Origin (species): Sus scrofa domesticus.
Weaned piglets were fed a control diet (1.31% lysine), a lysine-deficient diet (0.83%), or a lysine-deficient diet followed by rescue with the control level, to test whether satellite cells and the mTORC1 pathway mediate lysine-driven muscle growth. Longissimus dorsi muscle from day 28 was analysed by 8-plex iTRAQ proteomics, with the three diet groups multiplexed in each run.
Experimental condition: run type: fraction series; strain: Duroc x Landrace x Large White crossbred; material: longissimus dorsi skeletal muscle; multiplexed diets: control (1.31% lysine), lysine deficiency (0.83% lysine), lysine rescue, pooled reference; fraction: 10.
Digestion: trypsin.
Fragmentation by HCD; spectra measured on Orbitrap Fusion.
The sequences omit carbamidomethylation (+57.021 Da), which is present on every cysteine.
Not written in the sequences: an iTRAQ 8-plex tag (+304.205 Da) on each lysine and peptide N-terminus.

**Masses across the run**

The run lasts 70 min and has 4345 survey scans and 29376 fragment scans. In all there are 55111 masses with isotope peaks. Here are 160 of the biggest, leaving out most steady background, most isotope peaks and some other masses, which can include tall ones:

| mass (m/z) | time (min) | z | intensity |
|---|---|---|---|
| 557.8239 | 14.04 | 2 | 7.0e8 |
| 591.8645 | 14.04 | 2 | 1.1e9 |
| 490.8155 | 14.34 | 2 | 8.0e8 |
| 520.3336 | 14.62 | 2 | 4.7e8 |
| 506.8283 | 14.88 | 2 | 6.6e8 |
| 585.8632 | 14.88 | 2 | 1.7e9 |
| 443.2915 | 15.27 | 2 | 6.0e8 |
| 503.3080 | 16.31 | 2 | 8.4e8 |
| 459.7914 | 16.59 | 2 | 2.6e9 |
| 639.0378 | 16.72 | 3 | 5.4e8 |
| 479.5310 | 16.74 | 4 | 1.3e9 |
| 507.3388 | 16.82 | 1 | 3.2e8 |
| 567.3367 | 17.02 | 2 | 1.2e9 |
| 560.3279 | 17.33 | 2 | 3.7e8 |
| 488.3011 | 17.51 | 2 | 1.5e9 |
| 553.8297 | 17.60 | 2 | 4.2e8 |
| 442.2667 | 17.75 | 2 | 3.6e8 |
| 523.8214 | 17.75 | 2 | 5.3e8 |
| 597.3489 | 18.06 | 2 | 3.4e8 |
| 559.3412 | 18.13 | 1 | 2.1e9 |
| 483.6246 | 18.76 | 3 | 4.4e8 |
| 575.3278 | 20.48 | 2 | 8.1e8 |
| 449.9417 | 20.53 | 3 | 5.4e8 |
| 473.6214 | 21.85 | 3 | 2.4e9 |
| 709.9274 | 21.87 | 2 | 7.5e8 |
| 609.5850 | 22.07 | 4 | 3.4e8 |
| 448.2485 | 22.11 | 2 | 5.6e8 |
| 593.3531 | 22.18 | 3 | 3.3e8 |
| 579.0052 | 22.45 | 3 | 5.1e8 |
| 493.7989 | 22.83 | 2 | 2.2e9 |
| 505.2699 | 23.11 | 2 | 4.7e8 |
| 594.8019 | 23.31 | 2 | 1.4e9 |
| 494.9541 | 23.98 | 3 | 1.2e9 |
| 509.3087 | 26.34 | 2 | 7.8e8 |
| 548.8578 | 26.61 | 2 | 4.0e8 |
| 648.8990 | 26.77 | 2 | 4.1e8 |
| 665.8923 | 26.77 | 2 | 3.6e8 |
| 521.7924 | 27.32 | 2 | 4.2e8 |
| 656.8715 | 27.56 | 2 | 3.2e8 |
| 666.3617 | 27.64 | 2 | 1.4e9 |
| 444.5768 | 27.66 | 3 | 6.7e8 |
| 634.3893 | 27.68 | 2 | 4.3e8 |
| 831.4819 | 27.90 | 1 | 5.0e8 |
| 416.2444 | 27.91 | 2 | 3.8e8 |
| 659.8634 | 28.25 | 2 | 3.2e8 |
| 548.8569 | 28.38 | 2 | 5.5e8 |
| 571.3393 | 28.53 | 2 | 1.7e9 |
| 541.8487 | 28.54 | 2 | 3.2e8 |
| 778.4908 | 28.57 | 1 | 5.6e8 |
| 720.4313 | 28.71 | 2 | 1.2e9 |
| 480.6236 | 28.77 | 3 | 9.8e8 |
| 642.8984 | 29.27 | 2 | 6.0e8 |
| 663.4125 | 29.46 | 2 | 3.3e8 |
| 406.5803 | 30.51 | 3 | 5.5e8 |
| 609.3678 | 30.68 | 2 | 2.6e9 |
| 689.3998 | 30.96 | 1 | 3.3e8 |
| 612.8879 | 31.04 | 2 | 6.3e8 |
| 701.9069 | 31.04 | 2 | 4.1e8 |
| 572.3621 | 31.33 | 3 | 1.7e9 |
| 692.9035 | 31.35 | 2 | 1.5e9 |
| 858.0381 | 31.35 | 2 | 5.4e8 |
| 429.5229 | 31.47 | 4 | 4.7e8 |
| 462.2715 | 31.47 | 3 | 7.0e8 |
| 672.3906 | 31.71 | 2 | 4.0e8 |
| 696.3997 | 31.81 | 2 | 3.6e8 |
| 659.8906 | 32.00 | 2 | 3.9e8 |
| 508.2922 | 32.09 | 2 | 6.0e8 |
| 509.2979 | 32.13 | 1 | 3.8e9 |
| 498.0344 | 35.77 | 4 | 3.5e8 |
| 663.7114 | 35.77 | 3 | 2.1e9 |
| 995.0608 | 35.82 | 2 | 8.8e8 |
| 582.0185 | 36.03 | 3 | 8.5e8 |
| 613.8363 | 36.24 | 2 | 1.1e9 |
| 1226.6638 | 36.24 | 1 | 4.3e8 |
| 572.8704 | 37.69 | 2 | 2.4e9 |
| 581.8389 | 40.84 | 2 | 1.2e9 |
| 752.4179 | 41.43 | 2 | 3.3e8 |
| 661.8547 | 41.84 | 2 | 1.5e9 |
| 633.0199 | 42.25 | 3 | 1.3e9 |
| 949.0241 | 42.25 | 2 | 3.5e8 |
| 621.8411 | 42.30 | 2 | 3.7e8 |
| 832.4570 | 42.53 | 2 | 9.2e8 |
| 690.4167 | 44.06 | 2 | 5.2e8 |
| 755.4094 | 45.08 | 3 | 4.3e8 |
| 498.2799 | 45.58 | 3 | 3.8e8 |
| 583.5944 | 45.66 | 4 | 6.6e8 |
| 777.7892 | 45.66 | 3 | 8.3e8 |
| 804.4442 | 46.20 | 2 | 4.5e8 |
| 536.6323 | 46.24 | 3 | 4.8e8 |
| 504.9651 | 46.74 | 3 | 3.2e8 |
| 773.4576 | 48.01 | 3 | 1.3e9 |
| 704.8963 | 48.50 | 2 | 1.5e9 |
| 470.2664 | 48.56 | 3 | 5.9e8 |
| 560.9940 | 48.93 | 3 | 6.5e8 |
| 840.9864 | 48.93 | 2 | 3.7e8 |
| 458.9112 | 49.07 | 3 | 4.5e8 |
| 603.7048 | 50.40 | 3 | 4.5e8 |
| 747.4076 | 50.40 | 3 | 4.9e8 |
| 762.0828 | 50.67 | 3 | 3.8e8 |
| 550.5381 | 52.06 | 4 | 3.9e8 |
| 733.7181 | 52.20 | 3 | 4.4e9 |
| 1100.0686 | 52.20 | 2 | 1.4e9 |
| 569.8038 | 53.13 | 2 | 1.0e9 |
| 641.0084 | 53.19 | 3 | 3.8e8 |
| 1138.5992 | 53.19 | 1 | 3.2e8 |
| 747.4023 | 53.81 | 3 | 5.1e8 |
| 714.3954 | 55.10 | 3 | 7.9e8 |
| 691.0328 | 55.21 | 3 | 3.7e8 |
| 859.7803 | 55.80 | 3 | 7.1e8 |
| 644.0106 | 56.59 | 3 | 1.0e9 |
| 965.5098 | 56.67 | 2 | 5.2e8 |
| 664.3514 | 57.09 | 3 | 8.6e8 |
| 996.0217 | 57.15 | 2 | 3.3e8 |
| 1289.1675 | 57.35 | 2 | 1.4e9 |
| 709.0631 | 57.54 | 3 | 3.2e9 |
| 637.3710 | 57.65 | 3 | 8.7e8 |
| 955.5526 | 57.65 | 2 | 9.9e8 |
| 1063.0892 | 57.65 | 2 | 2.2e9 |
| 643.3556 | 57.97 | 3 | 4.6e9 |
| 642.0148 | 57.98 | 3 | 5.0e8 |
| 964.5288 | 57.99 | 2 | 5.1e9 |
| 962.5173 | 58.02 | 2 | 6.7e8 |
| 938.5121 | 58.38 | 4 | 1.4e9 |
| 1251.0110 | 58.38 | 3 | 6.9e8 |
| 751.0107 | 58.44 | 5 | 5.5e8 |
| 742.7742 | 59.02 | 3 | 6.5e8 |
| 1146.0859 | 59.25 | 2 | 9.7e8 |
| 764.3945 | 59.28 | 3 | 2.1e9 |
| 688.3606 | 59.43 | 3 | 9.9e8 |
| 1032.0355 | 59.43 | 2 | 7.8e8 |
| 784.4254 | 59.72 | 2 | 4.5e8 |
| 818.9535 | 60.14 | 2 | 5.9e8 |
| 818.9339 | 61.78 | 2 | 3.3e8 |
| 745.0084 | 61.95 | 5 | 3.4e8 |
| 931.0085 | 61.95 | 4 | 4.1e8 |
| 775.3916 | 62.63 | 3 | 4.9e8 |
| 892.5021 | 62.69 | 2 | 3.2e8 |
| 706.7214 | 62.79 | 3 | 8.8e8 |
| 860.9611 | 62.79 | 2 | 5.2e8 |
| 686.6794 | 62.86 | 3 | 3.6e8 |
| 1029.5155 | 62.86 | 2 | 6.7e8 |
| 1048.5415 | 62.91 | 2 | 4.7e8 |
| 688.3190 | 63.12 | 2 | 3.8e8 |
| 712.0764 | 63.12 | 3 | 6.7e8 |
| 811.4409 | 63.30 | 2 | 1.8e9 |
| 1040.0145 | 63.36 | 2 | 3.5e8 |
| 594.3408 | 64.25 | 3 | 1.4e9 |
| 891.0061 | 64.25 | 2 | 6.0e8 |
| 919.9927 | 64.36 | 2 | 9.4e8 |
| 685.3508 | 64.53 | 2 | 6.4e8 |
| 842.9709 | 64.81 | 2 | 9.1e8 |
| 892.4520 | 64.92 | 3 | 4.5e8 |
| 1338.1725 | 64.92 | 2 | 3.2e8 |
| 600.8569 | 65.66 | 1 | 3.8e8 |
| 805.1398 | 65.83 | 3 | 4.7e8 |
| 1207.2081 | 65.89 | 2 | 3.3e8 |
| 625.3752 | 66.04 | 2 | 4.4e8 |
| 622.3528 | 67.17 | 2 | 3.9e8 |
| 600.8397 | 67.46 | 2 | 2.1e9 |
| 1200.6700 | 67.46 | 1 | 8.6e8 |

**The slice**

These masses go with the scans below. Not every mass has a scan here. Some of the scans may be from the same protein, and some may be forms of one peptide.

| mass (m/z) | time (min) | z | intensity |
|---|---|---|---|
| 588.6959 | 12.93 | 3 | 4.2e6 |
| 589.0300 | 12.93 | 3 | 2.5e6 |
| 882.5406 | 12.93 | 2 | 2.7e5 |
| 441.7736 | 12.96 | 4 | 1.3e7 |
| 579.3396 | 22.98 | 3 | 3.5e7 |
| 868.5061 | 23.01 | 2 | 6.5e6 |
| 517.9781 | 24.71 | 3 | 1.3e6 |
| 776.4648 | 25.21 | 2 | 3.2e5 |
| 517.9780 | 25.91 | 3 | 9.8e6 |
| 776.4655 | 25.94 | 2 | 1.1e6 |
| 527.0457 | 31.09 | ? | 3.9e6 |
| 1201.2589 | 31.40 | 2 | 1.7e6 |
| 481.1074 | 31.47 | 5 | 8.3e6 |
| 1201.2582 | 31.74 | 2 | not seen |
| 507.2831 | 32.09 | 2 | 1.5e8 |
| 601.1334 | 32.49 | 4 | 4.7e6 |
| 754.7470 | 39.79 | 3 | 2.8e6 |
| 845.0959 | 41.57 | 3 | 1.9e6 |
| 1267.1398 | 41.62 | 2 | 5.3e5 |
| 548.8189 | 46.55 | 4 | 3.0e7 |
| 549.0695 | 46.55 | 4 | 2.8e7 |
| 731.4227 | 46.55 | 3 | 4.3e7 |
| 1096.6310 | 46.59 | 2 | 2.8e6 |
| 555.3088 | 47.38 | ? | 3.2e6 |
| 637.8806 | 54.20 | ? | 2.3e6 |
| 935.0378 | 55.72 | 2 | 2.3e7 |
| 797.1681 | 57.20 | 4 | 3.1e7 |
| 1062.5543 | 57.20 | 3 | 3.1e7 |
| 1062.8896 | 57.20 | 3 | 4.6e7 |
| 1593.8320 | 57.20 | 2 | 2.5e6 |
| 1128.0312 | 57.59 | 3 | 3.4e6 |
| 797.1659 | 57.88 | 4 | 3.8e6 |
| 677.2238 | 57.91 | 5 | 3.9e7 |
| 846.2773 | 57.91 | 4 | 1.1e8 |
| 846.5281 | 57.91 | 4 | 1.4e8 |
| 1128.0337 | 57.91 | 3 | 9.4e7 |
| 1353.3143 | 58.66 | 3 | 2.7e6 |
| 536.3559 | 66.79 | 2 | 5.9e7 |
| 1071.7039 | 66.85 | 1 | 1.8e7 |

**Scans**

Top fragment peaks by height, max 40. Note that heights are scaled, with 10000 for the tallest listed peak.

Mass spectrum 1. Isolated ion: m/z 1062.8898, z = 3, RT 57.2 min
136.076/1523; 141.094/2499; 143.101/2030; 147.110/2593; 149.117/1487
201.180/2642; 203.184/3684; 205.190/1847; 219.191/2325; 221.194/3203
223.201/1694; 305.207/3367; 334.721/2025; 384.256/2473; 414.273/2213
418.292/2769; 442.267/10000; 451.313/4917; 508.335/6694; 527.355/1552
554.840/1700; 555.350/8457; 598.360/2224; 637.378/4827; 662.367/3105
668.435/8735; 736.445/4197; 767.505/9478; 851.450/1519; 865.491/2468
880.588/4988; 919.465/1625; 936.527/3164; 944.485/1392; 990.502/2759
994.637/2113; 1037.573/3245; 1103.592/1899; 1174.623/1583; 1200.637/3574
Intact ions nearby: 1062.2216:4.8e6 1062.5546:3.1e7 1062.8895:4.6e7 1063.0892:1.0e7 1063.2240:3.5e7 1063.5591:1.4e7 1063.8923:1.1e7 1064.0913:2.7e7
ID: HILVINNSQFDDEGVYTAEVEGK isolated at M+1
Match probability: 0.90
Other possibilities: HILVINNSQ[Deamidated]FDDEGVYTAEVEGK (0.05)
The extra dalton could be deamidation or an isotope peak.
From: Titin (A0A480SN35)
Peak labels, assuming the first:
- 136.076: immonium Y
- 334.721: b3++
- 384.256: b4++
- 414.273: a1
- 442.267: b1
- 451.313: y1
- 508.335: y2
- 527.355: a2
- 554.840: b7++
- 555.350: b2
- 598.360: b8++
- 637.378: y3
- 668.435: b3
- 736.445: y4
- 767.505: b4
- 865.491: y5
- 880.588: b5
- 936.527: y6
- 994.637: b6
- 1037.573: y7
- 1200.637: y8

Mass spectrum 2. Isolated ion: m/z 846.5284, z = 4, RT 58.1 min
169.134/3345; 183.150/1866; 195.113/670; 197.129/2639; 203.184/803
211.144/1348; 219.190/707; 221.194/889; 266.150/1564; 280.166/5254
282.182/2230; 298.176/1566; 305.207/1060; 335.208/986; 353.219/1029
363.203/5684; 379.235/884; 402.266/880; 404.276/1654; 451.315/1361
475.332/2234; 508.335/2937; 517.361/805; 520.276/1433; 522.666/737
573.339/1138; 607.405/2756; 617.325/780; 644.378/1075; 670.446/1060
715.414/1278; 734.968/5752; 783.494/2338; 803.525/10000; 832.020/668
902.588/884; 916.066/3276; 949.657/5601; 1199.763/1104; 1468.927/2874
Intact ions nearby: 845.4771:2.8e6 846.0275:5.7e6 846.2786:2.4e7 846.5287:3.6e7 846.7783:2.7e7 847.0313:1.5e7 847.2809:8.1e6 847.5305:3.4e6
ID: VIKPPPVEPPPAPIAAPVTVPVVGK isolated at M+1
Match probability: 0.99
From: Titin (A0A480SN35)
Peak labels:
- 169.134: int(PV-CO)
- 183.150: int(PI-CO)
- 195.113: int(PP)
- 197.129: int(PV)
- 211.144: int(PI)
- 266.150: int(PPA)
- 280.166: int(PVT-H2O)
- 282.182: int(API)
- 298.176: int(PVT)
- 353.219: int(APIA)
- 363.203: int(PPPA)
- 379.235: int(PAPI)
- 402.266: y5++
- 404.276: b1
- 451.315: y1
- 475.332: b3++
- 508.335: y2
- 517.361: b2
- 520.276: int(PPPVE)
- 573.339: int(PPPAPI)
- 607.405: y3
- 617.325: int(PPPVEP)
- 670.446: b7++
- 734.968: b8++
- 783.494: b9++
- 803.525: y5
- 832.020: b10++
- 902.588: y6
- 916.066: b12++
- 949.657: b3
- 1199.763: y9
- 1468.927: b8

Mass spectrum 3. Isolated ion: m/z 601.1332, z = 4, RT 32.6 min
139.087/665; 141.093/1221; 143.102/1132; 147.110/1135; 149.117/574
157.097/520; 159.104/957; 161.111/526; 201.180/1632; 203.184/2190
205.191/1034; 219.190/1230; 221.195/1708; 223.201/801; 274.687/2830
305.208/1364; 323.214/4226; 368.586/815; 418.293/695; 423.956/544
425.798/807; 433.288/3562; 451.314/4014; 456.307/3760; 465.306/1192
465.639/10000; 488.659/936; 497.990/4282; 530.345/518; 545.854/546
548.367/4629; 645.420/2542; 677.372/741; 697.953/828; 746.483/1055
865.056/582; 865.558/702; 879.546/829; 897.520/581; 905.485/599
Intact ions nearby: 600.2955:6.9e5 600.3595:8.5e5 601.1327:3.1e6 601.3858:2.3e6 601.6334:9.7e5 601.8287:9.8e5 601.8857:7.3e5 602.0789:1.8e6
ID: LKPRPPPPPPAPPK
Match probability: 0.99
From: Titin (A0A480SN35)
Peak labels:
- 274.687: y2++
- 323.214: y3++
- 368.586: b4+++
- 418.293: b1
- 425.798: b2++
- 433.288: b6+++
- 451.314: y1
- 465.639: b7+++
- 497.990: b8+++
- 530.345: b9+++
- 548.367: y2
- 645.420: y3
- 697.953: b7++
- 746.483: b8++

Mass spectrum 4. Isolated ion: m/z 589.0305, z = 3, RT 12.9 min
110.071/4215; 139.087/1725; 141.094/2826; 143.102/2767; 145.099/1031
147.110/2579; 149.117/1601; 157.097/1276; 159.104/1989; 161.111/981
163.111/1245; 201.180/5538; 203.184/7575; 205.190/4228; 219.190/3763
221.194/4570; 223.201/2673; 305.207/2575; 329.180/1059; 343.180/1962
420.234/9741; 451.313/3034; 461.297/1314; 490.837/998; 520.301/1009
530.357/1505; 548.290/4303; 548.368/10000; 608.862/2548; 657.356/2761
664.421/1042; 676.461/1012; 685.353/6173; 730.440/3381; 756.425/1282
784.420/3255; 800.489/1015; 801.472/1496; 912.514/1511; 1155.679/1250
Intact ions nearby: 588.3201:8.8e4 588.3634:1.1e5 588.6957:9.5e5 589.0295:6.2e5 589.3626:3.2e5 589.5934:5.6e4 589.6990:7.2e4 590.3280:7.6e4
ID: DQHVKPK isolated at M+1
Match probability: 0.99
From: Titin (A0A480SN35)
Peak labels:
- 110.071: immonium H
- 343.180: b3++
- 420.234: b1
- 451.313: y1
- 490.837: y3++
- 520.301: a2
- 530.357: y2-H2O
- 548.290: b2
- 548.368: y2
- 608.862: b5++
- 657.356: a3
- 664.421: y6-NH3++
- 685.353: b3
- 756.425: a4
- 784.420: b4

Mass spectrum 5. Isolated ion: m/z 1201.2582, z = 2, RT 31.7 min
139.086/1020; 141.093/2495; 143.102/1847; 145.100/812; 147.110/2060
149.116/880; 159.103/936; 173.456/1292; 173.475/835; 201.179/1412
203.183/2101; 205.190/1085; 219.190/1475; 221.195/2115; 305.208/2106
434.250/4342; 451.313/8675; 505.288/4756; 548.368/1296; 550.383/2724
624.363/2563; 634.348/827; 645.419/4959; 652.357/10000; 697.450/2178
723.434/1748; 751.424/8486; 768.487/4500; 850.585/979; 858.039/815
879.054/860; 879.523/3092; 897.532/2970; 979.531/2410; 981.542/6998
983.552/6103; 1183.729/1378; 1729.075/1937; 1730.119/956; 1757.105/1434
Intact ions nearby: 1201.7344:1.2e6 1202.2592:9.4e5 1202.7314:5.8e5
Same neutral mass as scan 3, in a different charge state. Recurring here: scan 3's y1, y2 and y3.
ID: LKPRPPPPPPAPPK
Match probability: 0.90
From: Titin (A0A480SN35)
Peak labels:
- 451.313: y1
- 548.368: y2
- 645.419: y3
- 850.585: b2
- 879.054: b11++
- 1757.105: b11

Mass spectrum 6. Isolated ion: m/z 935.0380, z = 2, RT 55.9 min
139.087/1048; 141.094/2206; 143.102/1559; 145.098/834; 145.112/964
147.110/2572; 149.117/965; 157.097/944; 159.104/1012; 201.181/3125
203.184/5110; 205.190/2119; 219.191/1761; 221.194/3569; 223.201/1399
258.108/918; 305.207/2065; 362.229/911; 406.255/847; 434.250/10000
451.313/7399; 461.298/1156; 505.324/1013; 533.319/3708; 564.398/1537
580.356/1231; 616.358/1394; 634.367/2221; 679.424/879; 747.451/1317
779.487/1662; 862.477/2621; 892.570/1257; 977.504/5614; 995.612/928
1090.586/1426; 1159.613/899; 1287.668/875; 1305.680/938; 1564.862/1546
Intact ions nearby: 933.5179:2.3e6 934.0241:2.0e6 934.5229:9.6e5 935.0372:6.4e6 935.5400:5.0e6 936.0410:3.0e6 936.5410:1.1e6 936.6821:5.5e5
ID: EVTLDDISQIK
Match probability: 0.99
From: Titin (A0A480SN35)
Peak labels:
- 406.255: a1
- 434.250: b1
- 451.313: y1
- 505.324: a2
- 533.319: b2
- 564.398: y2
- 616.358: b3-H2O
- 634.367: b3
- 747.451: b4
- 779.487: y4
- 862.477: b5
- 892.570: y5
- 977.504: b6
- 1090.586: b7
- 1159.613: b8-H2O
- 1287.668: b9-H2O
- 1305.680: b9

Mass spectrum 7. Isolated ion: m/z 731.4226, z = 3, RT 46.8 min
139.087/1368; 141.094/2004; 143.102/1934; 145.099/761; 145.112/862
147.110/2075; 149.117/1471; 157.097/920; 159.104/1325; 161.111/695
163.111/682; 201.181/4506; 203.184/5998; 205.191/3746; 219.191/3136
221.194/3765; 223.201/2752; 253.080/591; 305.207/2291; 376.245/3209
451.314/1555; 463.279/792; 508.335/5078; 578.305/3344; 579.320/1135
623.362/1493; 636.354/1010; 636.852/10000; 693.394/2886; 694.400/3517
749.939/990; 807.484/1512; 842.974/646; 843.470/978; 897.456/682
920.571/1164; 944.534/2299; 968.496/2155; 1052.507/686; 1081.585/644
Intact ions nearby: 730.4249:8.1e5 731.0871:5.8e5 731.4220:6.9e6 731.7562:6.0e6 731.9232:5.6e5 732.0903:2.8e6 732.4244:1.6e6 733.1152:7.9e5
ID: ASDKFDIIADGK
Match probability: 0.99
From: Titin (A0A480SN35)
Peak labels:
- 376.245: b1
- 451.314: y1
- 463.279: b2
- 508.335: y2
- 578.305: b3
- 623.362: y3
- 636.852: b6++
- 693.394: b7++
- 694.400: y4
- 749.939: b8++
- 807.484: y5
- 842.974: b10++
- 843.470: b10++ iso1
- 920.571: y6

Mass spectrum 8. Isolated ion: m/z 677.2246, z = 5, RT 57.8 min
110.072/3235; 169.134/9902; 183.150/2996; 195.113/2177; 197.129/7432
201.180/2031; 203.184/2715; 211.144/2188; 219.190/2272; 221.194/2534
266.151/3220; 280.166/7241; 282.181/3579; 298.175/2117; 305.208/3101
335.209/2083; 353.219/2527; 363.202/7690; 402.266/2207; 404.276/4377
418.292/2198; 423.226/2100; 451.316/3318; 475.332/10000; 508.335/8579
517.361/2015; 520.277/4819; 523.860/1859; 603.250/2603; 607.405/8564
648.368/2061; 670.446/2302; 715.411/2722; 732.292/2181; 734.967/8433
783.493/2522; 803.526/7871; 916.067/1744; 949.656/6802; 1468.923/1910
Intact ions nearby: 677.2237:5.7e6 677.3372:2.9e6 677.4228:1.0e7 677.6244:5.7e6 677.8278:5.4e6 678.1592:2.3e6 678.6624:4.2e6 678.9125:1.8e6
ID: VIKPPPVEPPPAPIAAPVTVPVVGK
Match probability: 0.99
From: Titin (A0A480SN35)
Peak labels:
- 169.134: int(PV-CO)
- 183.150: int(PI-CO)
- 195.113: int(PP)
- 197.129: int(PV)
- 211.144: int(PI)
- 266.151: int(PPA)
- 280.166: int(PVT-H2O)
- 282.181: int(API)
- 298.175: int(PVT)
- 353.219: int(APIA)
- 363.202: int(PPPA)
- 402.266: y5++
- 404.276: b1
- 451.316: y1
- 475.332: b3++
- 508.335: y2
- 517.361: b2
- 520.277: int(PPPVE)
- 523.860: b4++
- 607.405: y3
- 670.446: b7++
- 734.967: b8++
- 783.493: b9++
- 803.526: y5
- 916.067: b12++
- 949.656: b3
- 1468.923: b8

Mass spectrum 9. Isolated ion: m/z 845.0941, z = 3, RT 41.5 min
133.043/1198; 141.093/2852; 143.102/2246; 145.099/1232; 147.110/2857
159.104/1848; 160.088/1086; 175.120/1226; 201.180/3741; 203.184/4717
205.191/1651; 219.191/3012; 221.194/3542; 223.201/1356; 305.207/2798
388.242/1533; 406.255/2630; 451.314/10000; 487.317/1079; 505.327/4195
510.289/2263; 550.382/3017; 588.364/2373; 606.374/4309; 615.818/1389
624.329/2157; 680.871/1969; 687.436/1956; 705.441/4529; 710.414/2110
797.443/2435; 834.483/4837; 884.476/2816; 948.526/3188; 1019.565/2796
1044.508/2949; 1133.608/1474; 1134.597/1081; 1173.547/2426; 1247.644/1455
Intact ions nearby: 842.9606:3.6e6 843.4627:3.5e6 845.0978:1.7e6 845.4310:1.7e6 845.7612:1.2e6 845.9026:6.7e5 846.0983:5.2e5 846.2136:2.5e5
ID: TVTVENANNLECSSCVK
Match probability: 0.99
From: Titin (A0A480SN35)
Peak labels:
- 133.043: immonium C(cam)
- 406.255: b1
- 451.314: y1
- 487.317: b2-H2O
- 505.327: b2
- 550.382: y2
- 588.364: b3-H2O
- 606.374: b3
- 687.436: b4-H2O
- 705.441: b4
- 710.414: y3
- 797.443: y4
- 834.483: b5
- 884.476: y5
- 948.526: b6
- 1019.565: b7
- 1044.508: y6
- 1133.608: b8
- 1173.547: y7
- 1247.644: b9

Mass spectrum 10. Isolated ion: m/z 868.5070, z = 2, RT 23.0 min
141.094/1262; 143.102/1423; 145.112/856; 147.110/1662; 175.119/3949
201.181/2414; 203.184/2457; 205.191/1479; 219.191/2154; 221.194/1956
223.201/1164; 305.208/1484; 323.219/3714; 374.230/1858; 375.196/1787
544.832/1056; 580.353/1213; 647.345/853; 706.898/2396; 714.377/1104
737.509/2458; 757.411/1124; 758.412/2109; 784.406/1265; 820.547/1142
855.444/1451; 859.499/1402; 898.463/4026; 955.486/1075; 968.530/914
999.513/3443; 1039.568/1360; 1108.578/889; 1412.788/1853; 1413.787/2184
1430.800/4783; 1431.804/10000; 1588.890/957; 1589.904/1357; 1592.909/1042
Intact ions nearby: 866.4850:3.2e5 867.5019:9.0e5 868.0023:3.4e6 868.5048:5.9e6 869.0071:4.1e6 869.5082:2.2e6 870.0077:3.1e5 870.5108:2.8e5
ID: KTPSPIEAER
Match probability: 0.99
From: Titin (A0A480SN35)
Peak labels:
- 175.119: y1
- 375.196: y3
- 714.377: y6
- 737.509: b1
- 820.547: b2-H2O
- 859.499: precursor-H2O++
- 898.463: y8
- 999.513: y9

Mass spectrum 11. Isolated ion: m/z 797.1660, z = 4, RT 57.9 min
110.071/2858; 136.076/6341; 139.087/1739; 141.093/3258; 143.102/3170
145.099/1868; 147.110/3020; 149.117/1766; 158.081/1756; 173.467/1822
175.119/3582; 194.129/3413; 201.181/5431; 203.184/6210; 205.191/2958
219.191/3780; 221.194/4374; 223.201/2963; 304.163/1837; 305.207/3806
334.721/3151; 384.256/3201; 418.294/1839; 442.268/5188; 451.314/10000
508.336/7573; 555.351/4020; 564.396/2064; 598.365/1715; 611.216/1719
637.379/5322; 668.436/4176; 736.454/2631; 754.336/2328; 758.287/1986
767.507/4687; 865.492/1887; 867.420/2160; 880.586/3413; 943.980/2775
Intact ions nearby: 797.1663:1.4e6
ID: HILVINNSQFDDEGVYTAEVEGK
Match probability: 0.99
From: Titin (A0A480SN35)
Peak labels:
- 110.071: immonium H
- 136.076: immonium Y
- 334.721: b3++
- 384.256: b4++
- 442.268: b1
- 451.314: y1
- 508.336: y2
- 555.351: b2
- 598.365: b8++
- 637.379: y3
- 668.436: b3
- 736.454: y4
- 767.507: b4
- 865.492: y5
- 880.586: b5
- 943.980: b14++

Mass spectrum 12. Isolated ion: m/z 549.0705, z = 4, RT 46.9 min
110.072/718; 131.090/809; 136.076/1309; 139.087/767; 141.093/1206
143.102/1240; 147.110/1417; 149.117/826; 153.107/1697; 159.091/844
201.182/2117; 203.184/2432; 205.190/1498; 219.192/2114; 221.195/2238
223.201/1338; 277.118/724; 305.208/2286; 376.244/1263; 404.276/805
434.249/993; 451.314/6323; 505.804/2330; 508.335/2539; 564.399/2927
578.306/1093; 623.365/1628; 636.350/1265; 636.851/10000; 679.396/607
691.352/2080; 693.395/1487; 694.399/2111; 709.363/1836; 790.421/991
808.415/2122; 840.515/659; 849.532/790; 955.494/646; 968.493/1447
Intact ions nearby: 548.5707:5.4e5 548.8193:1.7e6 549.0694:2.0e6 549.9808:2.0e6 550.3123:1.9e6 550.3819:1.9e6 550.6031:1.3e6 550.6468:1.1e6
ID: ASDKFDIIADGK isolated at M+1
Match probability: 0.99
From: Titin (A0A480SN35)
Peak labels:
- 376.244: b1
- 451.314: y1
- 505.804: b4++
- 508.335: y2
- 578.306: b3
- 623.365: y3
- 636.851: b6++
- 693.395: b7++
- 694.399: y4

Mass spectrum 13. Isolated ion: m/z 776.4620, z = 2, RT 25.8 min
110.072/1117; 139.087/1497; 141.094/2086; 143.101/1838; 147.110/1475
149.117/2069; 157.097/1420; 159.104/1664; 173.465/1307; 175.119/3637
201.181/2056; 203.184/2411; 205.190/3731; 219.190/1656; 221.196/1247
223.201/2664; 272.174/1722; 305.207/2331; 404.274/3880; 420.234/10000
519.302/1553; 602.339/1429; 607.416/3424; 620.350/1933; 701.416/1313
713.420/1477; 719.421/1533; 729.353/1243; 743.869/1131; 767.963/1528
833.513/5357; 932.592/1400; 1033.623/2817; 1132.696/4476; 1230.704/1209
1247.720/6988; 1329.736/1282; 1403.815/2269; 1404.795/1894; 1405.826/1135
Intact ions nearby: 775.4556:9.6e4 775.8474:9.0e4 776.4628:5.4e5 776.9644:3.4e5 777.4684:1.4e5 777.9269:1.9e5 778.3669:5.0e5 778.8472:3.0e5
ID: DVTVPEKR
Match probability: 0.99
From: Titin (A0A480SN35)
Peak labels:
- 175.119: y1
- 420.234: b1
- 519.302: b2
- 602.339: b3-H2O
- 607.416: y2
- 620.350: b3
- 701.416: b4-H2O
- 719.421: b4
- 767.963: precursor-NH3++
- 833.513: y4
- 932.592: y5
- 1033.623: y6
- 1132.696: y7

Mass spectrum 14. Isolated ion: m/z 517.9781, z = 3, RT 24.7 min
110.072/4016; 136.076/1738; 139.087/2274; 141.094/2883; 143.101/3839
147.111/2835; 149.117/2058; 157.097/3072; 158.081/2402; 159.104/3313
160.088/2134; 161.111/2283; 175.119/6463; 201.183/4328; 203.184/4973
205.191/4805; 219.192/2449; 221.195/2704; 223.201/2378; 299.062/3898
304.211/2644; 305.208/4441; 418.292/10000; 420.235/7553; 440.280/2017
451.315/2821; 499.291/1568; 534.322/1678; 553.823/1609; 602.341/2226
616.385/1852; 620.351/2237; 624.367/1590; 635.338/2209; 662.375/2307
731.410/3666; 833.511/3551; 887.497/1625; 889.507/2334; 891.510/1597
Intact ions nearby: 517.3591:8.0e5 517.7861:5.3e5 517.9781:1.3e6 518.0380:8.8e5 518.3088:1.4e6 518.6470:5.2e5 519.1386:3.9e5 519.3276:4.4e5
The same neutral mass as scan 13, in a different charge state. The peaks in common include that scan's b1, b3, y1 and y4.
ID: DVTVPEKR
Match probability: 0.99
From: Titin (A0A480SN35)
Peak labels:
- 175.119: y1
- 304.211: y2++
- 305.208: whole tag
- 420.235: b1
- 602.341: b3-H2O
- 620.351: b3
- 833.511: y4

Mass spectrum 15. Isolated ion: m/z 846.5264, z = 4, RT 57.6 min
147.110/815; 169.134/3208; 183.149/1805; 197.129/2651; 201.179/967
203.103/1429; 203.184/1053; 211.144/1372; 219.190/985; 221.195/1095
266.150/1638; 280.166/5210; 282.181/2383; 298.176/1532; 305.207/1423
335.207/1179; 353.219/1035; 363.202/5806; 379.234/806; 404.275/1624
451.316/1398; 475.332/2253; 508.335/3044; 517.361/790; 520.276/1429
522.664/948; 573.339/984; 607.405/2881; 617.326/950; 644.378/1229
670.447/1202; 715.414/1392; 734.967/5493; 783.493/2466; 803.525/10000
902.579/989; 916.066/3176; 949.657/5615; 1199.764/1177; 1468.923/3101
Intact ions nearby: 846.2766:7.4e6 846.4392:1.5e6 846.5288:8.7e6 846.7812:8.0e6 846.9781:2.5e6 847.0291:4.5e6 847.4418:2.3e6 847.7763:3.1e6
ID: VIKPPPVEPPPAPIAAPVTVPVVGK isolated at M+1
Match probability: 0.99
From: Titin (A0A480SN35)
Peak labels:
- 169.134: int(PV-CO)
- 183.149: int(PI-CO)
- 197.129: int(PV)
- 211.144: int(PI)
- 266.150: int(PPA)
- 280.166: int(PVT-H2O)
- 282.181: int(API)
- 298.176: int(PVT)
- 353.219: int(APIA)
- 363.202: int(PPPA)
- 379.234: int(PAPI)
- 404.275: b1
- 451.316: y1
- 475.332: b3++
- 508.335: y2
- 517.361: b2
- 520.276: int(PPPVE)
- 573.339: int(PPPAPI)
- 607.405: y3
- 617.326: int(PPPVEP)
- 670.447: b7++
- 734.967: b8++
- 783.493: b9++
- 803.525: y5
- 902.579: y6
- 916.066: b12++
- 949.657: b3
- 1199.764: y9
- 1468.923: b8

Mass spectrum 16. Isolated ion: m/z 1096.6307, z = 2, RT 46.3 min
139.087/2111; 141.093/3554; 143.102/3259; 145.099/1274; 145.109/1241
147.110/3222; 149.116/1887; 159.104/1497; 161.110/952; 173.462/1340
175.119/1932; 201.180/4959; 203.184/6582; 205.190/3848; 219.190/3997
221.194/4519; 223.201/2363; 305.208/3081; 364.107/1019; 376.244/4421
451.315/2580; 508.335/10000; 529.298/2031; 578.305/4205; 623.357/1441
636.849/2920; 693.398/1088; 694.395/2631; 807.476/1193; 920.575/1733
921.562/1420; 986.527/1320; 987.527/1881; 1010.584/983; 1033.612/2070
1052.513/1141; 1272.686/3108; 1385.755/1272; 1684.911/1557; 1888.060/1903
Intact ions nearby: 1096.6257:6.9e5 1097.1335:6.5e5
The same neutral mass as scan 7, at another charge and at about the same time. Recurring here: scan 7's b6++, b7++, y1, y2, y3, y4, y5 and y6.
ID: ASDKFDIIADGK
Match probability: 0.99
From: Titin (A0A480SN35)
Peak labels:
- 305.208: whole tag
- 376.244: b1
- 451.315: y1
- 508.335: y2
- 578.305: b3
- 623.357: y3
- 636.849: b6++
- 693.398: b7++
- 694.395: y4
- 807.476: y5
- 920.575: y6
- 1010.584: b4
- 1272.686: b6
- 1385.755: b7
- 1684.911: b10

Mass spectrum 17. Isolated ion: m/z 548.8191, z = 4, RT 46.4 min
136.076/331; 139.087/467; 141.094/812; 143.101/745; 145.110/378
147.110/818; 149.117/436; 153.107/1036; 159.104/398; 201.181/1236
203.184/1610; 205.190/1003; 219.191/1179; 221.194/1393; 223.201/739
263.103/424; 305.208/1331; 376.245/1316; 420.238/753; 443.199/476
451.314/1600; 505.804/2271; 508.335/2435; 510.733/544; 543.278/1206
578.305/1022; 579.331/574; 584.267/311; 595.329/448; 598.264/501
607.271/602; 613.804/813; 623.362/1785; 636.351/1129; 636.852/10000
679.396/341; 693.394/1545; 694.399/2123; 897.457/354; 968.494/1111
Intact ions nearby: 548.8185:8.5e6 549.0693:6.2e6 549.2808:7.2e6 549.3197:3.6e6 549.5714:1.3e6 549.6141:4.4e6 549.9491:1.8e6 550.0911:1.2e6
The same neutral mass as scan 16, in a different charge state and at about the same time. Recurring here: scan 16's b1, b3, b6++, b7++, y1, y2, y3 and y4.
ID: ASDKFDIIADGK
Match probability: 0.99
From: Titin (A0A480SN35)
Peak labels:
- 263.103: int(FD)
- 305.208: whole tag
- 376.245: b1
- 451.314: y1
- 505.804: b4++
- 508.335: y2
- 578.305: b3
- 623.362: y3
- 636.852: b6++
- 693.394: b7++
- 694.399: y4

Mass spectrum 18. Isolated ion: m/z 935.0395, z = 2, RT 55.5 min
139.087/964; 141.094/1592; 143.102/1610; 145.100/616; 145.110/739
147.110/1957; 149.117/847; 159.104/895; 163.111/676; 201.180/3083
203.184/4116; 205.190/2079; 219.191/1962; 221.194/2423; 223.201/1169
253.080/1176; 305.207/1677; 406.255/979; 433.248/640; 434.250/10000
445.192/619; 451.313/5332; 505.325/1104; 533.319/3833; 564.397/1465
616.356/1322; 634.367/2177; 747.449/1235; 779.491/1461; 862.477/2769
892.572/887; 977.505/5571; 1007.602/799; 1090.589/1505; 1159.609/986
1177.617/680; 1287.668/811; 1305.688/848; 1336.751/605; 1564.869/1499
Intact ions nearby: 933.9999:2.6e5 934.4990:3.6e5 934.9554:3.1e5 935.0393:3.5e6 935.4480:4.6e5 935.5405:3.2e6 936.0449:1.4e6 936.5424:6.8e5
The same precursor as scan 6 and at about the same time. The peaks in common include scan 6's b5, b6, b7, b9, y1, y2, y4 and y5.
ID: EVTLDDISQIK
Match probability: 0.99
From: Titin (A0A480SN35)
Peak labels:
- 406.255: a1
- 434.250: b1
- 445.192: int(TLDD)
- 451.313: y1
- 505.325: a2
- 533.319: b2
- 564.397: y2
- 616.356: b3-H2O
- 634.367: b3
- 747.449: b4
- 779.491: y4
- 862.477: b5
- 892.572: y5
- 977.505: b6
- 1007.602: y6
- 1090.589: b7
- 1159.609: b8-H2O
- 1177.617: b8
- 1287.668: b9-H2O
- 1305.688: b9
- 1336.751: y9

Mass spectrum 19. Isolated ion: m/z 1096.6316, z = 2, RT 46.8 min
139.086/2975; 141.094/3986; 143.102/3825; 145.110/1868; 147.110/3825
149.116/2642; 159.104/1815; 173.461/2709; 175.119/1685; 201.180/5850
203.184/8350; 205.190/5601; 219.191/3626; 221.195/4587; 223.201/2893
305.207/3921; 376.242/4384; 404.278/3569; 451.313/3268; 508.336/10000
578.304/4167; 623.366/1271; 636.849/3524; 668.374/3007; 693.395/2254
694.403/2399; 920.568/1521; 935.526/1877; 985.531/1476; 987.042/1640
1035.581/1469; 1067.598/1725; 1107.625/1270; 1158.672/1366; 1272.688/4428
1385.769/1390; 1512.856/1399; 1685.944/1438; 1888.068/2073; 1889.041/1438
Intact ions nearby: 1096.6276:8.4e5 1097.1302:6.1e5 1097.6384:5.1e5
The same neutral mass as scan 17, at another charge and at about the same time. Recurring here: scan 17's b1, b3, b6++, b7++, y1, y2, y3 and y4.
ID: ASDKFDIIADGK
Match probability: 0.99
From: Titin (A0A480SN35)
Peak labels:
- 376.242: b1
- 451.313: y1
- 508.336: y2
- 578.304: b3
- 623.366: y3
- 636.849: b6++
- 693.395: b7++
- 694.403: y4
- 920.568: y6
- 1035.581: y7
- 1272.688: b6
- 1385.769: b7

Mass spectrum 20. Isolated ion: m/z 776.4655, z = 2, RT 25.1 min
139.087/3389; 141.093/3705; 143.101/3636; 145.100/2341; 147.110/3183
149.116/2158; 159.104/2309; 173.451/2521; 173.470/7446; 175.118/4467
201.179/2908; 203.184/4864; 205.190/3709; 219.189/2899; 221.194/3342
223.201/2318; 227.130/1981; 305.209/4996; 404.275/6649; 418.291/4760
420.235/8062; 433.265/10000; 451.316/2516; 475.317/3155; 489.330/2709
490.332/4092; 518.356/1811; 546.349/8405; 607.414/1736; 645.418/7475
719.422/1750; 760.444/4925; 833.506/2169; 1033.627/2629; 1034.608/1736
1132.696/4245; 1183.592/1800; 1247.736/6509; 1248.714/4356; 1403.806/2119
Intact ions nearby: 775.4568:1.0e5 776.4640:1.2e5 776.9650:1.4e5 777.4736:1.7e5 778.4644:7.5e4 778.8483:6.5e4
The same neutral mass as scan 14, in a different charge state and at about the same time. The peaks in common include that scan's b1, y1 and y4.
ID: DVTVPEKR
Match probability: 0.99
From: Titin (A0A480SN35)
Peak labels:
- 175.118: y1
- 305.209: whole tag
- 420.235: b1
- 607.414: y2
- 719.422: b4
- 833.506: y4
- 1033.627: y6
- 1132.696: y7

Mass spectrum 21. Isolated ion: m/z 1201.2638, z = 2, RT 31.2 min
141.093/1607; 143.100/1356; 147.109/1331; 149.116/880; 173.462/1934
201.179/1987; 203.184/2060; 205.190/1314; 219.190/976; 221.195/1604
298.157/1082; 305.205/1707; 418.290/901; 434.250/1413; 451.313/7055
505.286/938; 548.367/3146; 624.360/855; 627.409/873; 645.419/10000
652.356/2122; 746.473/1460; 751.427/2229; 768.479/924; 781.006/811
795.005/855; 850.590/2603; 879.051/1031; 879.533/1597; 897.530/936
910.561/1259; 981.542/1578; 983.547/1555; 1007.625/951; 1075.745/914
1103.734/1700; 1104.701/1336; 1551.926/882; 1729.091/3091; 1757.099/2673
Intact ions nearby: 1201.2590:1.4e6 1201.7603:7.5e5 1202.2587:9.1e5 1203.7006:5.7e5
The same neutral mass as scan 3, at another charge. The peaks in common include scan 3's b1, b8++, y1, y2 and y3.
ID: LKPRPPPPPPAPPK
Match probability: 0.99
From: Titin (A0A480SN35)
Peak labels:
- 418.290: b1
- 451.313: y1
- 548.367: y2
- 627.409: y3-H2O
- 645.419: y3
- 746.473: b8++
- 795.005: b9++
- 850.590: b2
- 879.051: b11++
- 910.561: y6
- 1007.625: y7
- 1075.745: a4
- 1103.734: b4
- 1551.926: y12
- 1729.091: a11
- 1757.099: b11

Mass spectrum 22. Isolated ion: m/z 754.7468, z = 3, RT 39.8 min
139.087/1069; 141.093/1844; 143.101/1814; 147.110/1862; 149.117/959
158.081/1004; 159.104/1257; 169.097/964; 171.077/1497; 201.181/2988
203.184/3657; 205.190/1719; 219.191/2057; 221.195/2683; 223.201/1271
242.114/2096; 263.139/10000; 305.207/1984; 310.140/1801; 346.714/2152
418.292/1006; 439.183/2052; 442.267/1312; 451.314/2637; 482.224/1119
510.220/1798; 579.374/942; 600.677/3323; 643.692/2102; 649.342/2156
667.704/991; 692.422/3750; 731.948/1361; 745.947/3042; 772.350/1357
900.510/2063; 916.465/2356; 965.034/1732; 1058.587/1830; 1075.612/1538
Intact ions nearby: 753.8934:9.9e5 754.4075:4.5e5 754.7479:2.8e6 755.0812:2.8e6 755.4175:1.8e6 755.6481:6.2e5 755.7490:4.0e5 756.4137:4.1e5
ID: LRPGSGGEKPPDEAPF
Match probability: 0.90
From: Titin (A0A480SN35)
Peak labels:
- 242.114: int(PGS)
- 263.139: y2
- 310.140: int(PPD)
- 418.292: b1
- 439.183: int(PPDE)
- 510.220: int(PPDEA)
- 745.947: b9++
- 772.350: y7
- 900.510: b12++
- 965.034: b13++
- 1058.587: b8

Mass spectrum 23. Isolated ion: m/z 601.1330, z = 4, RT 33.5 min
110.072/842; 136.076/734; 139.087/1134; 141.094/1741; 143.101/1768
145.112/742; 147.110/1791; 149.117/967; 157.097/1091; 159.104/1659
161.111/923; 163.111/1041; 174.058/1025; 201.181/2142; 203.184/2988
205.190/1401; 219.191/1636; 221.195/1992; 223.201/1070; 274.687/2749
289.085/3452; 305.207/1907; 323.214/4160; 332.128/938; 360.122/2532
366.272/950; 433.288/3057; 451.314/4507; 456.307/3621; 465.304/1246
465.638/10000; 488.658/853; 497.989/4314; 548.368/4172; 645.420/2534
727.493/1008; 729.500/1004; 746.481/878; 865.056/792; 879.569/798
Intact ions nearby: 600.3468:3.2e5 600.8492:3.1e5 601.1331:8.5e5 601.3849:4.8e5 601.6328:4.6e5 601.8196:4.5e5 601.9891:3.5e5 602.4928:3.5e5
The same precursor as scan 3. The peaks in common include that scan's b7+++, b8++, b8+++, y1, y2, y2++, y3 and y3++.
ID: LKPRPPPPPPAPPK
Match probability: 0.90
From: Titin (A0A480SN35)
Peak labels:
- 274.687: y2++
- 323.214: y3++
- 433.288: b6+++
- 451.314: y1
- 465.638: b7+++
- 497.989: b8+++
- 548.368: y2
- 645.420: y3
- 746.481: b8++

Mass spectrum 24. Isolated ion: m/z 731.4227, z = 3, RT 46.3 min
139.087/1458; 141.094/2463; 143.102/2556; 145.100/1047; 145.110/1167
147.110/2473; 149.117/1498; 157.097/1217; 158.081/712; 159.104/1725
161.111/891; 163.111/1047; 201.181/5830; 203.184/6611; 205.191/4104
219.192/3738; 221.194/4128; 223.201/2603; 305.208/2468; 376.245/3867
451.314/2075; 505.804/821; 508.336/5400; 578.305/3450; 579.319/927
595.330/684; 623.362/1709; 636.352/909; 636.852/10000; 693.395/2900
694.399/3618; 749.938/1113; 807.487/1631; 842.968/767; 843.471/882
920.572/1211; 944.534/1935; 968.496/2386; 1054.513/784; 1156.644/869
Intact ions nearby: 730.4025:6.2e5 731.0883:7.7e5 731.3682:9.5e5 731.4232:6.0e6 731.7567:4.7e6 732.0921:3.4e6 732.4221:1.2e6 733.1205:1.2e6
The same precursor as scan 7 and at about the same time. Recurring here: that scan's b8++, b10++, y1, y2, y3, y4, y5 and y6.
ID: ASDKFDIIADGK
Match probability: 0.99
From: Titin (A0A480SN35)
Peak labels:
- 376.245: b1
- 451.314: y1
- 505.804: b4++
- 508.336: y2
- 578.305: b3
- 623.362: y3
- 636.852: b6++
- 693.395: b7++
- 694.399: y4
- 749.938: b8++
- 807.487: y5
- 842.968: b10++
- 843.471: b10++ iso1
- 920.572: y6

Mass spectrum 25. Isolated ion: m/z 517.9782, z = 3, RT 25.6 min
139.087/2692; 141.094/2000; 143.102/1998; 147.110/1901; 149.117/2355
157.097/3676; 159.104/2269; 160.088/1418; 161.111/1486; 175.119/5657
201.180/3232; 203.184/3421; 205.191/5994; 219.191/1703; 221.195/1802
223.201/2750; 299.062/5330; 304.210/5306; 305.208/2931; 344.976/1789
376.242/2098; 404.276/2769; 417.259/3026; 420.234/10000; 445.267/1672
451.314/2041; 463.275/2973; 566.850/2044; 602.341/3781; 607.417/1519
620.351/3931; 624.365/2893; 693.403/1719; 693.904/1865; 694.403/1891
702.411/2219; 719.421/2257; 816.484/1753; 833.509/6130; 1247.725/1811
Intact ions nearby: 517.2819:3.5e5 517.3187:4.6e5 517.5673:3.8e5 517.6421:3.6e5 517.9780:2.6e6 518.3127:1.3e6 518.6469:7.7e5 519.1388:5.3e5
Same precursor as scan 14. Shared peaks include scan 14's b1, b3, y1, y2++ and y4.
ID: DVTVPEKR
Match probability: 0.99
From: Titin (A0A480SN35)
Peak labels:
- 175.119: y1
- 304.210: y2++
- 417.259: y4++
- 420.234: b1
- 566.850: y7++
- 602.341: b3-H2O
- 607.417: y2
- 620.351: b3
- 719.421: b4
- 833.509: y4

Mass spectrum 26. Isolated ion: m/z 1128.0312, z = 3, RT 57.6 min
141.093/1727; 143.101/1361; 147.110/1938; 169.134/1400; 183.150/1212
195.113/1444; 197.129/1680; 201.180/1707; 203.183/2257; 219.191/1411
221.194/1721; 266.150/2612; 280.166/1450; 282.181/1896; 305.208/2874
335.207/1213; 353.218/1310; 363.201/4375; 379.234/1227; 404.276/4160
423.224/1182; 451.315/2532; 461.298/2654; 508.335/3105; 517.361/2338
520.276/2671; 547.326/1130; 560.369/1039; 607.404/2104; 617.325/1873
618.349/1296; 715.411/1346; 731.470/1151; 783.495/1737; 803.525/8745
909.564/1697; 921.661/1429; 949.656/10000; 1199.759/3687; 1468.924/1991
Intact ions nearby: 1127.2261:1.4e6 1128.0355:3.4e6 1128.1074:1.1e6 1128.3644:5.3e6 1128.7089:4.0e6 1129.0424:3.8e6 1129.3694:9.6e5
Same neutral mass as scan 8, at another charge and at about the same time. Recurring here: scan 8's b2, b3, b8, b9++, y1, y2, y3 and y5.
ID: VIKPPPVEPPPAPIAAPVTVPVVGK
Match probability: 0.90
From: Titin (A0A480SN35)
Peak labels:
- 169.134: int(PV-CO)
- 195.113: int(PP)
- 197.129: int(PV)
- 266.150: int(PPA)
- 282.181: int(API)
- 353.218: int(APIA)
- 363.201: int(PPPA)
- 379.234: int(PAPI)
- 404.276: b1
- 423.224: int(PPVE)
- 451.315: y1
- 508.335: y2
- 517.361: b2
- 520.276: int(PPPVE)
- 607.404: y3
- 617.325: int(PPPVEP)
- 783.495: b9++
- 803.525: y5
- 921.661: a3
- 949.656: b3
- 1199.759: y9
- 1468.924: b8

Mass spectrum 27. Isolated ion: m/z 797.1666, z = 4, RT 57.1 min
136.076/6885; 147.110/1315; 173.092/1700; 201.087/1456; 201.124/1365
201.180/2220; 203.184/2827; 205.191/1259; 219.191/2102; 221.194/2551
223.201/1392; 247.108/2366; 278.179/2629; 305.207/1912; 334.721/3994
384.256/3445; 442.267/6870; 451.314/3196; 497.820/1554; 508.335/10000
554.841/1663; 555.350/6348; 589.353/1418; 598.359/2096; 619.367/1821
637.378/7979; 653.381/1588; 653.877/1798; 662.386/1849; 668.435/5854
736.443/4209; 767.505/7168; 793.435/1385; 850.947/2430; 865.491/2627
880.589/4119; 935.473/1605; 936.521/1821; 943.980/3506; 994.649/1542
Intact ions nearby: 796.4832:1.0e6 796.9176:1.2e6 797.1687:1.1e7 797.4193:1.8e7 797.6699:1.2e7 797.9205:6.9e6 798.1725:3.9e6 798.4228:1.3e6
Same precursor as scan 11. The peaks in common include that scan's b5, b8++, b14++, y1, y2, y3, y4 and y5.
ID: HILVINNSQFDDEGVYTAEVEGK
Match probability: 0.99
From: Titin (A0A480SN35)
Peak labels:
- 136.076: immonium Y
- 173.092: int(TA)
- 201.087: int(AE)
- 278.179: b2++
- 334.721: b3++
- 384.256: b4++
- 442.267: b1
- 451.314: y1
- 497.820: b6++
- 508.335: y2
- 554.841: b7++
- 555.350: b2
- 589.353: b8-H2O++
- 598.359: b8++
- 619.367: y3-H2O
- 637.378: y3
- 653.381: b9-H2O++
- 653.877: b9-NH3++
- 662.386: b9++
- 668.435: b3
- 736.443: y4
- 767.505: b4
- 793.435: b11++
- 850.947: b12++
- 865.491: y5
- 880.589: b5
- 935.473: b14-NH3++
- 936.521: y6
- 943.980: b14++
- 994.649: b6

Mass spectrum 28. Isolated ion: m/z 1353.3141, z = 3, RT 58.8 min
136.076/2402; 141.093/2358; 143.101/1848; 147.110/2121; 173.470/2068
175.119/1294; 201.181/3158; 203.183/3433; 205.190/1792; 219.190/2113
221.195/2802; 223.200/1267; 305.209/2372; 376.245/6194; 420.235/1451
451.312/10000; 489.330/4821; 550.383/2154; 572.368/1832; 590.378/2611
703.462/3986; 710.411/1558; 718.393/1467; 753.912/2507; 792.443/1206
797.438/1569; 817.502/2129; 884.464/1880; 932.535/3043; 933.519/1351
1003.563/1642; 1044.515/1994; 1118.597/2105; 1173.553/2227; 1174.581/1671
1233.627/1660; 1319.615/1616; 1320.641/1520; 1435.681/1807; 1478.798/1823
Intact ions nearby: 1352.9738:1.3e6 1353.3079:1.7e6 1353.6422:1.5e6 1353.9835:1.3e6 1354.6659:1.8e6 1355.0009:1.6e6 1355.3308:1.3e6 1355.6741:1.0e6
ID: ALTINDADDSDAGTYTVTVENANNLECSSCVK isolated at M+2
Match probability: 0.85
Other possibilities: ALTINDADDSDAGTYTVTVEN[Deamidated]ANNLECSSCVK isolated at M+1 (0.05)
The extra dalton could be deamidation or an isotope peak.
From: Titin (A0A480SN35)
Peak labels, assuming the first:
- 136.076: immonium Y
- 305.209: whole tag
- 376.245: b1
- 451.312: y1
- 489.330: b2
- 550.383: y2
- 572.368: b3-H2O
- 590.378: b3
- 703.462: b4
- 710.411: y3
- 797.438: y4
- 817.502: b5
- 884.464: y5
- 932.535: b6
- 1003.563: b7
- 1044.515: y6
- 1118.597: b8
- 1173.553: y7
- 1233.627: b9
- 1320.641: b10
- 1435.681: b11

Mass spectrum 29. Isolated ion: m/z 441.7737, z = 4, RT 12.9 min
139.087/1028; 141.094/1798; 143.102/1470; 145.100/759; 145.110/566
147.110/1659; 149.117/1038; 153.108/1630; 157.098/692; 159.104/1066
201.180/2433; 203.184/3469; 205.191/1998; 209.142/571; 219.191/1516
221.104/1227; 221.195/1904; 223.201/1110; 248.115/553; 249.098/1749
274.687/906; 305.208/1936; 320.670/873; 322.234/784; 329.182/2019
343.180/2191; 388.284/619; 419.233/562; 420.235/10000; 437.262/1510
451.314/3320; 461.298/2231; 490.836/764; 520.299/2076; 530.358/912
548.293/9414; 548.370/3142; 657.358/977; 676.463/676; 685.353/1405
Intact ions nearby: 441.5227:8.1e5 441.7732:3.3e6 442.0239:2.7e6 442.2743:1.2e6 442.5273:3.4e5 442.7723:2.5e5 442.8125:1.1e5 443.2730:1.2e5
ID: DQHVKPK
Match probability: 0.99
From: Titin (A0A480SN35)
Peak labels:
- 274.687: y2++
- 305.208: whole tag
- 343.180: b3++
- 420.235: b1
- 451.314: y1
- 490.836: y3++
- 520.299: a2
- 530.358: y2-H2O
- 548.293: b2
- 548.370: y2
- 657.358: a3
- 685.353: b3

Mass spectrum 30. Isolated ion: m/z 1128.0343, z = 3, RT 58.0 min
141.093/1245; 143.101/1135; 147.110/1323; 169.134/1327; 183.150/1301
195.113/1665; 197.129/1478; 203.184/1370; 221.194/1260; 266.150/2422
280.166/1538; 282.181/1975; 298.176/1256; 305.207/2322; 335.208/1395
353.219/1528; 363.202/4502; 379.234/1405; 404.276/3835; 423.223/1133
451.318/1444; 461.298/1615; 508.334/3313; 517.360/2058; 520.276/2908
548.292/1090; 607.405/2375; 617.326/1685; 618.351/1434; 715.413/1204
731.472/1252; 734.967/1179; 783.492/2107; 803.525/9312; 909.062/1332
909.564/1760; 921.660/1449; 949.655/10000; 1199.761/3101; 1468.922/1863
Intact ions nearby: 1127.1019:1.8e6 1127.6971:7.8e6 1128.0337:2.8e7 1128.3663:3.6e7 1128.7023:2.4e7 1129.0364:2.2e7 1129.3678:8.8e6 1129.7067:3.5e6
The same neutral mass as scan 8, at another charge and at about the same time. Recurring here: scan 8's b3, b8, b8++, b9++, y1, y2, y3 and y5.
ID: VIKPPPVEPPPAPIAAPVTVPVVGK
Match probability: 0.90
From: Titin (A0A480SN35)
Peak labels:
- 169.134: int(PV-CO)
- 195.113: int(PP)
- 197.129: int(PV)
- 266.150: int(PPA)
- 280.166: int(PVT-H2O)
- 282.181: int(API)
- 298.176: int(PVT)
- 353.219: int(APIA)
- 363.202: int(PPPA)
- 379.234: int(PAPI)
- 404.276: b1
- 423.223: int(PPVE)
- 451.318: y1
- 508.334: y2
- 517.360: b2
- 520.276: int(PPPVE)
- 607.405: y3
- 617.326: int(PPPVEP)
- 734.967: b8++
- 783.492: b9++
- 803.525: y5
- 909.062: y16++
- 909.564: y16++ iso1
- 921.660: a3
- 949.655: b3
- 1199.761: y9
- 1468.922: b8

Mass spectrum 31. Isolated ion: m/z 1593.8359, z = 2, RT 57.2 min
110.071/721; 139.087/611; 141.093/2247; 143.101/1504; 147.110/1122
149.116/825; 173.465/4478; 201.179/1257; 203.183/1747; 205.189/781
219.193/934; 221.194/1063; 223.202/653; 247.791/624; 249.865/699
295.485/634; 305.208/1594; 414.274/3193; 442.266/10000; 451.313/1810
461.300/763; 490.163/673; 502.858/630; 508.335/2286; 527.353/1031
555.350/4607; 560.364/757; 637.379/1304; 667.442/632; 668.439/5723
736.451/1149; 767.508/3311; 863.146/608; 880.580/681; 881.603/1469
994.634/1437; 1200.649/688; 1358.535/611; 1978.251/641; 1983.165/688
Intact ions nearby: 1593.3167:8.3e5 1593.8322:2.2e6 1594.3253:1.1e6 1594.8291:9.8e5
ID: HILVINNSQFDDEGVYTAEVEGK isolated at M+1
Match probability: 0.95
From: Titin (A0A480SN35)
Peak labels:
- 110.071: immonium H
- 414.274: a1
- 442.266: b1
- 451.313: y1
- 508.335: y2
- 527.353: a2
- 555.350: b2
- 637.379: y3
- 668.439: b3
- 736.451: y4
- 767.508: b4
- 880.580: b5
- 994.634: b6
- 1200.649: y8

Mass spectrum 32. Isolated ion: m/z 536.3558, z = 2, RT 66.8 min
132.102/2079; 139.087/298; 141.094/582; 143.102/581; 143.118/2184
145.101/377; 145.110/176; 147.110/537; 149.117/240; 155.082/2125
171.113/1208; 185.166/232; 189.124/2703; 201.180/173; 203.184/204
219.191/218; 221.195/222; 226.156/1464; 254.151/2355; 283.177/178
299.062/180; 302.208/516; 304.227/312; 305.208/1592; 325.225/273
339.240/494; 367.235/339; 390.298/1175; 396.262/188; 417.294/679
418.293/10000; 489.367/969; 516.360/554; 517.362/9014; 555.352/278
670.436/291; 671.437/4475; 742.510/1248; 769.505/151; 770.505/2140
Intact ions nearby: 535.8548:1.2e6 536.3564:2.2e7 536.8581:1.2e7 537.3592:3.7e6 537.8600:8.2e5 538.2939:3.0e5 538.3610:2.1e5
ID: IVPGVIGL
Match probability: 0.98
From: Titin (A0A480SN35)
Peak labels:
- 132.102: y1
- 155.082: int(PG)
- 171.113: y2-H2O
- 189.124: y2
- 254.151: int(VPG)
- 302.208: y3
- 367.235: int(PGVI)
- 390.298: a1
- 418.293: b1
- 489.367: a2
- 517.362: b2
- 555.352: y6
- 671.437: b4
- 742.510: a5
- 770.505: b5

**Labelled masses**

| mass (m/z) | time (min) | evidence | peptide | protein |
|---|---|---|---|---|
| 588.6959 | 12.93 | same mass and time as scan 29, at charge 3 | DQHVKPK | Titin (A0A480SN35) |
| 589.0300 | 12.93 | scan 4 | DQHVKPK isolated at M+1 | Titin (A0A480SN35) |
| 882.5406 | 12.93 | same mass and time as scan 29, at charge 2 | DQHVKPK | Titin (A0A480SN35) |
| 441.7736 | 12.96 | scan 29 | DQHVKPK | Titin (A0A480SN35) |
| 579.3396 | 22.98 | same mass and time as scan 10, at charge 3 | KTPSPIEAER | Titin (A0A480SN35) |
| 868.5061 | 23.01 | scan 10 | KTPSPIEAER | Titin (A0A480SN35) |
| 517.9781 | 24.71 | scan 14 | DVTVPEKR | Titin (A0A480SN35) |
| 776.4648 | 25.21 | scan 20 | DVTVPEKR | Titin (A0A480SN35) |
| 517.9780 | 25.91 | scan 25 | DVTVPEKR | Titin (A0A480SN35) |
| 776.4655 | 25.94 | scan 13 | DVTVPEKR | Titin (A0A480SN35) |
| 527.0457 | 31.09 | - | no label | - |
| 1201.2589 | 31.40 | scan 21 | LKPRPPPPPPAPPK | Titin (A0A480SN35) |
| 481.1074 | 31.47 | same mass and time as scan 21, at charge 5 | LKPRPPPPPPAPPK | Titin (A0A480SN35) |
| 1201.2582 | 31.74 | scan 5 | LKPRPPPPPPAPPK | Titin (A0A480SN35) |
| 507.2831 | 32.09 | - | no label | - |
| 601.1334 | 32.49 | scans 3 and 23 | LKPRPPPPPPAPPK | Titin (A0A480SN35) |
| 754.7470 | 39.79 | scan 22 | LRPGSGGEKPPDEAPF | Titin (A0A480SN35) |
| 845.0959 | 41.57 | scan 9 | TVTVENANNLECSSCVK | Titin (A0A480SN35) |
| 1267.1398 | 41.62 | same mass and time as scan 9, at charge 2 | TVTVENANNLECSSCVK | Titin (A0A480SN35) |
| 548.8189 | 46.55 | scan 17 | ASDKFDIIADGK | Titin (A0A480SN35) |
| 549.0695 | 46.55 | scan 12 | ASDKFDIIADGK isolated at M+1 | Titin (A0A480SN35) |
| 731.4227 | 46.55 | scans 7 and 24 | ASDKFDIIADGK | Titin (A0A480SN35) |
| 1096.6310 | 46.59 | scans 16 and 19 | ASDKFDIIADGK | Titin (A0A480SN35) |
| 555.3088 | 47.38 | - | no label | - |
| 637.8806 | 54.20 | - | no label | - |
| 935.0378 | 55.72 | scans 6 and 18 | EVTLDDISQIK | Titin (A0A480SN35) |
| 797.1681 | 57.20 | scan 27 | HILVINNSQFDDEGVYTAEVEGK | Titin (A0A480SN35) |
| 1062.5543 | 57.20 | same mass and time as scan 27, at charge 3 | HILVINNSQFDDEGVYTAEVEGK | Titin (A0A480SN35) |
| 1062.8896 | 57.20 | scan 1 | HILVINNSQFDDEGVYTAEVEGK isolated at M+1 | Titin (A0A480SN35) |
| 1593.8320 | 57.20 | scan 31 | HILVINNSQFDDEGVYTAEVEGK isolated at M+1 | Titin (A0A480SN35) |
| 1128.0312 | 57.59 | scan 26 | VIKPPPVEPPPAPIAAPVTVPVVGK | Titin (A0A480SN35) |
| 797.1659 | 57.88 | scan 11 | HILVINNSQFDDEGVYTAEVEGK | Titin (A0A480SN35) |
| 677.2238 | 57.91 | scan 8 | VIKPPPVEPPPAPIAAPVTVPVVGK | Titin (A0A480SN35) |
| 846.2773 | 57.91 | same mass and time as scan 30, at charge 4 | VIKPPPVEPPPAPIAAPVTVPVVGK | Titin (A0A480SN35) |
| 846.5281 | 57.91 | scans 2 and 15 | VIKPPPVEPPPAPIAAPVTVPVVGK isolated at M+1 | Titin (A0A480SN35) |
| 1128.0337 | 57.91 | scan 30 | VIKPPPVEPPPAPIAAPVTVPVVGK | Titin (A0A480SN35) |
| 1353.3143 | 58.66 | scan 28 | ALTINDADDSDAGTYTVTVENANNLECSSCVK isolated at M+2 | Titin (A0A480SN35) |
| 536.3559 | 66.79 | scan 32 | IVPGVIGL | Titin (A0A480SN35) |
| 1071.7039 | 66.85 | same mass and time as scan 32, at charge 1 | IVPGVIGL | Titin (A0A480SN35) |

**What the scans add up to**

- Scans 1, 2, 3, 4, 5, 6, 7, 8, 9, 10, 11, 12, 13, 14, 15, 16, 17, 18, 19, 20, 21, 22, 23, 24, 25, 26, 27, 28, 29, 30, 31 and 32: 12 peptides of Titin (A0A480SN35). These scans cover residues 5702-5715, 5806-5830, 5854-5863, 5866-5881, 6033-6040, 6043-6074, 6089-6095, 6269-6276, 6301-6312, 6314-6336 and 6409-6419 of its 28113 residues.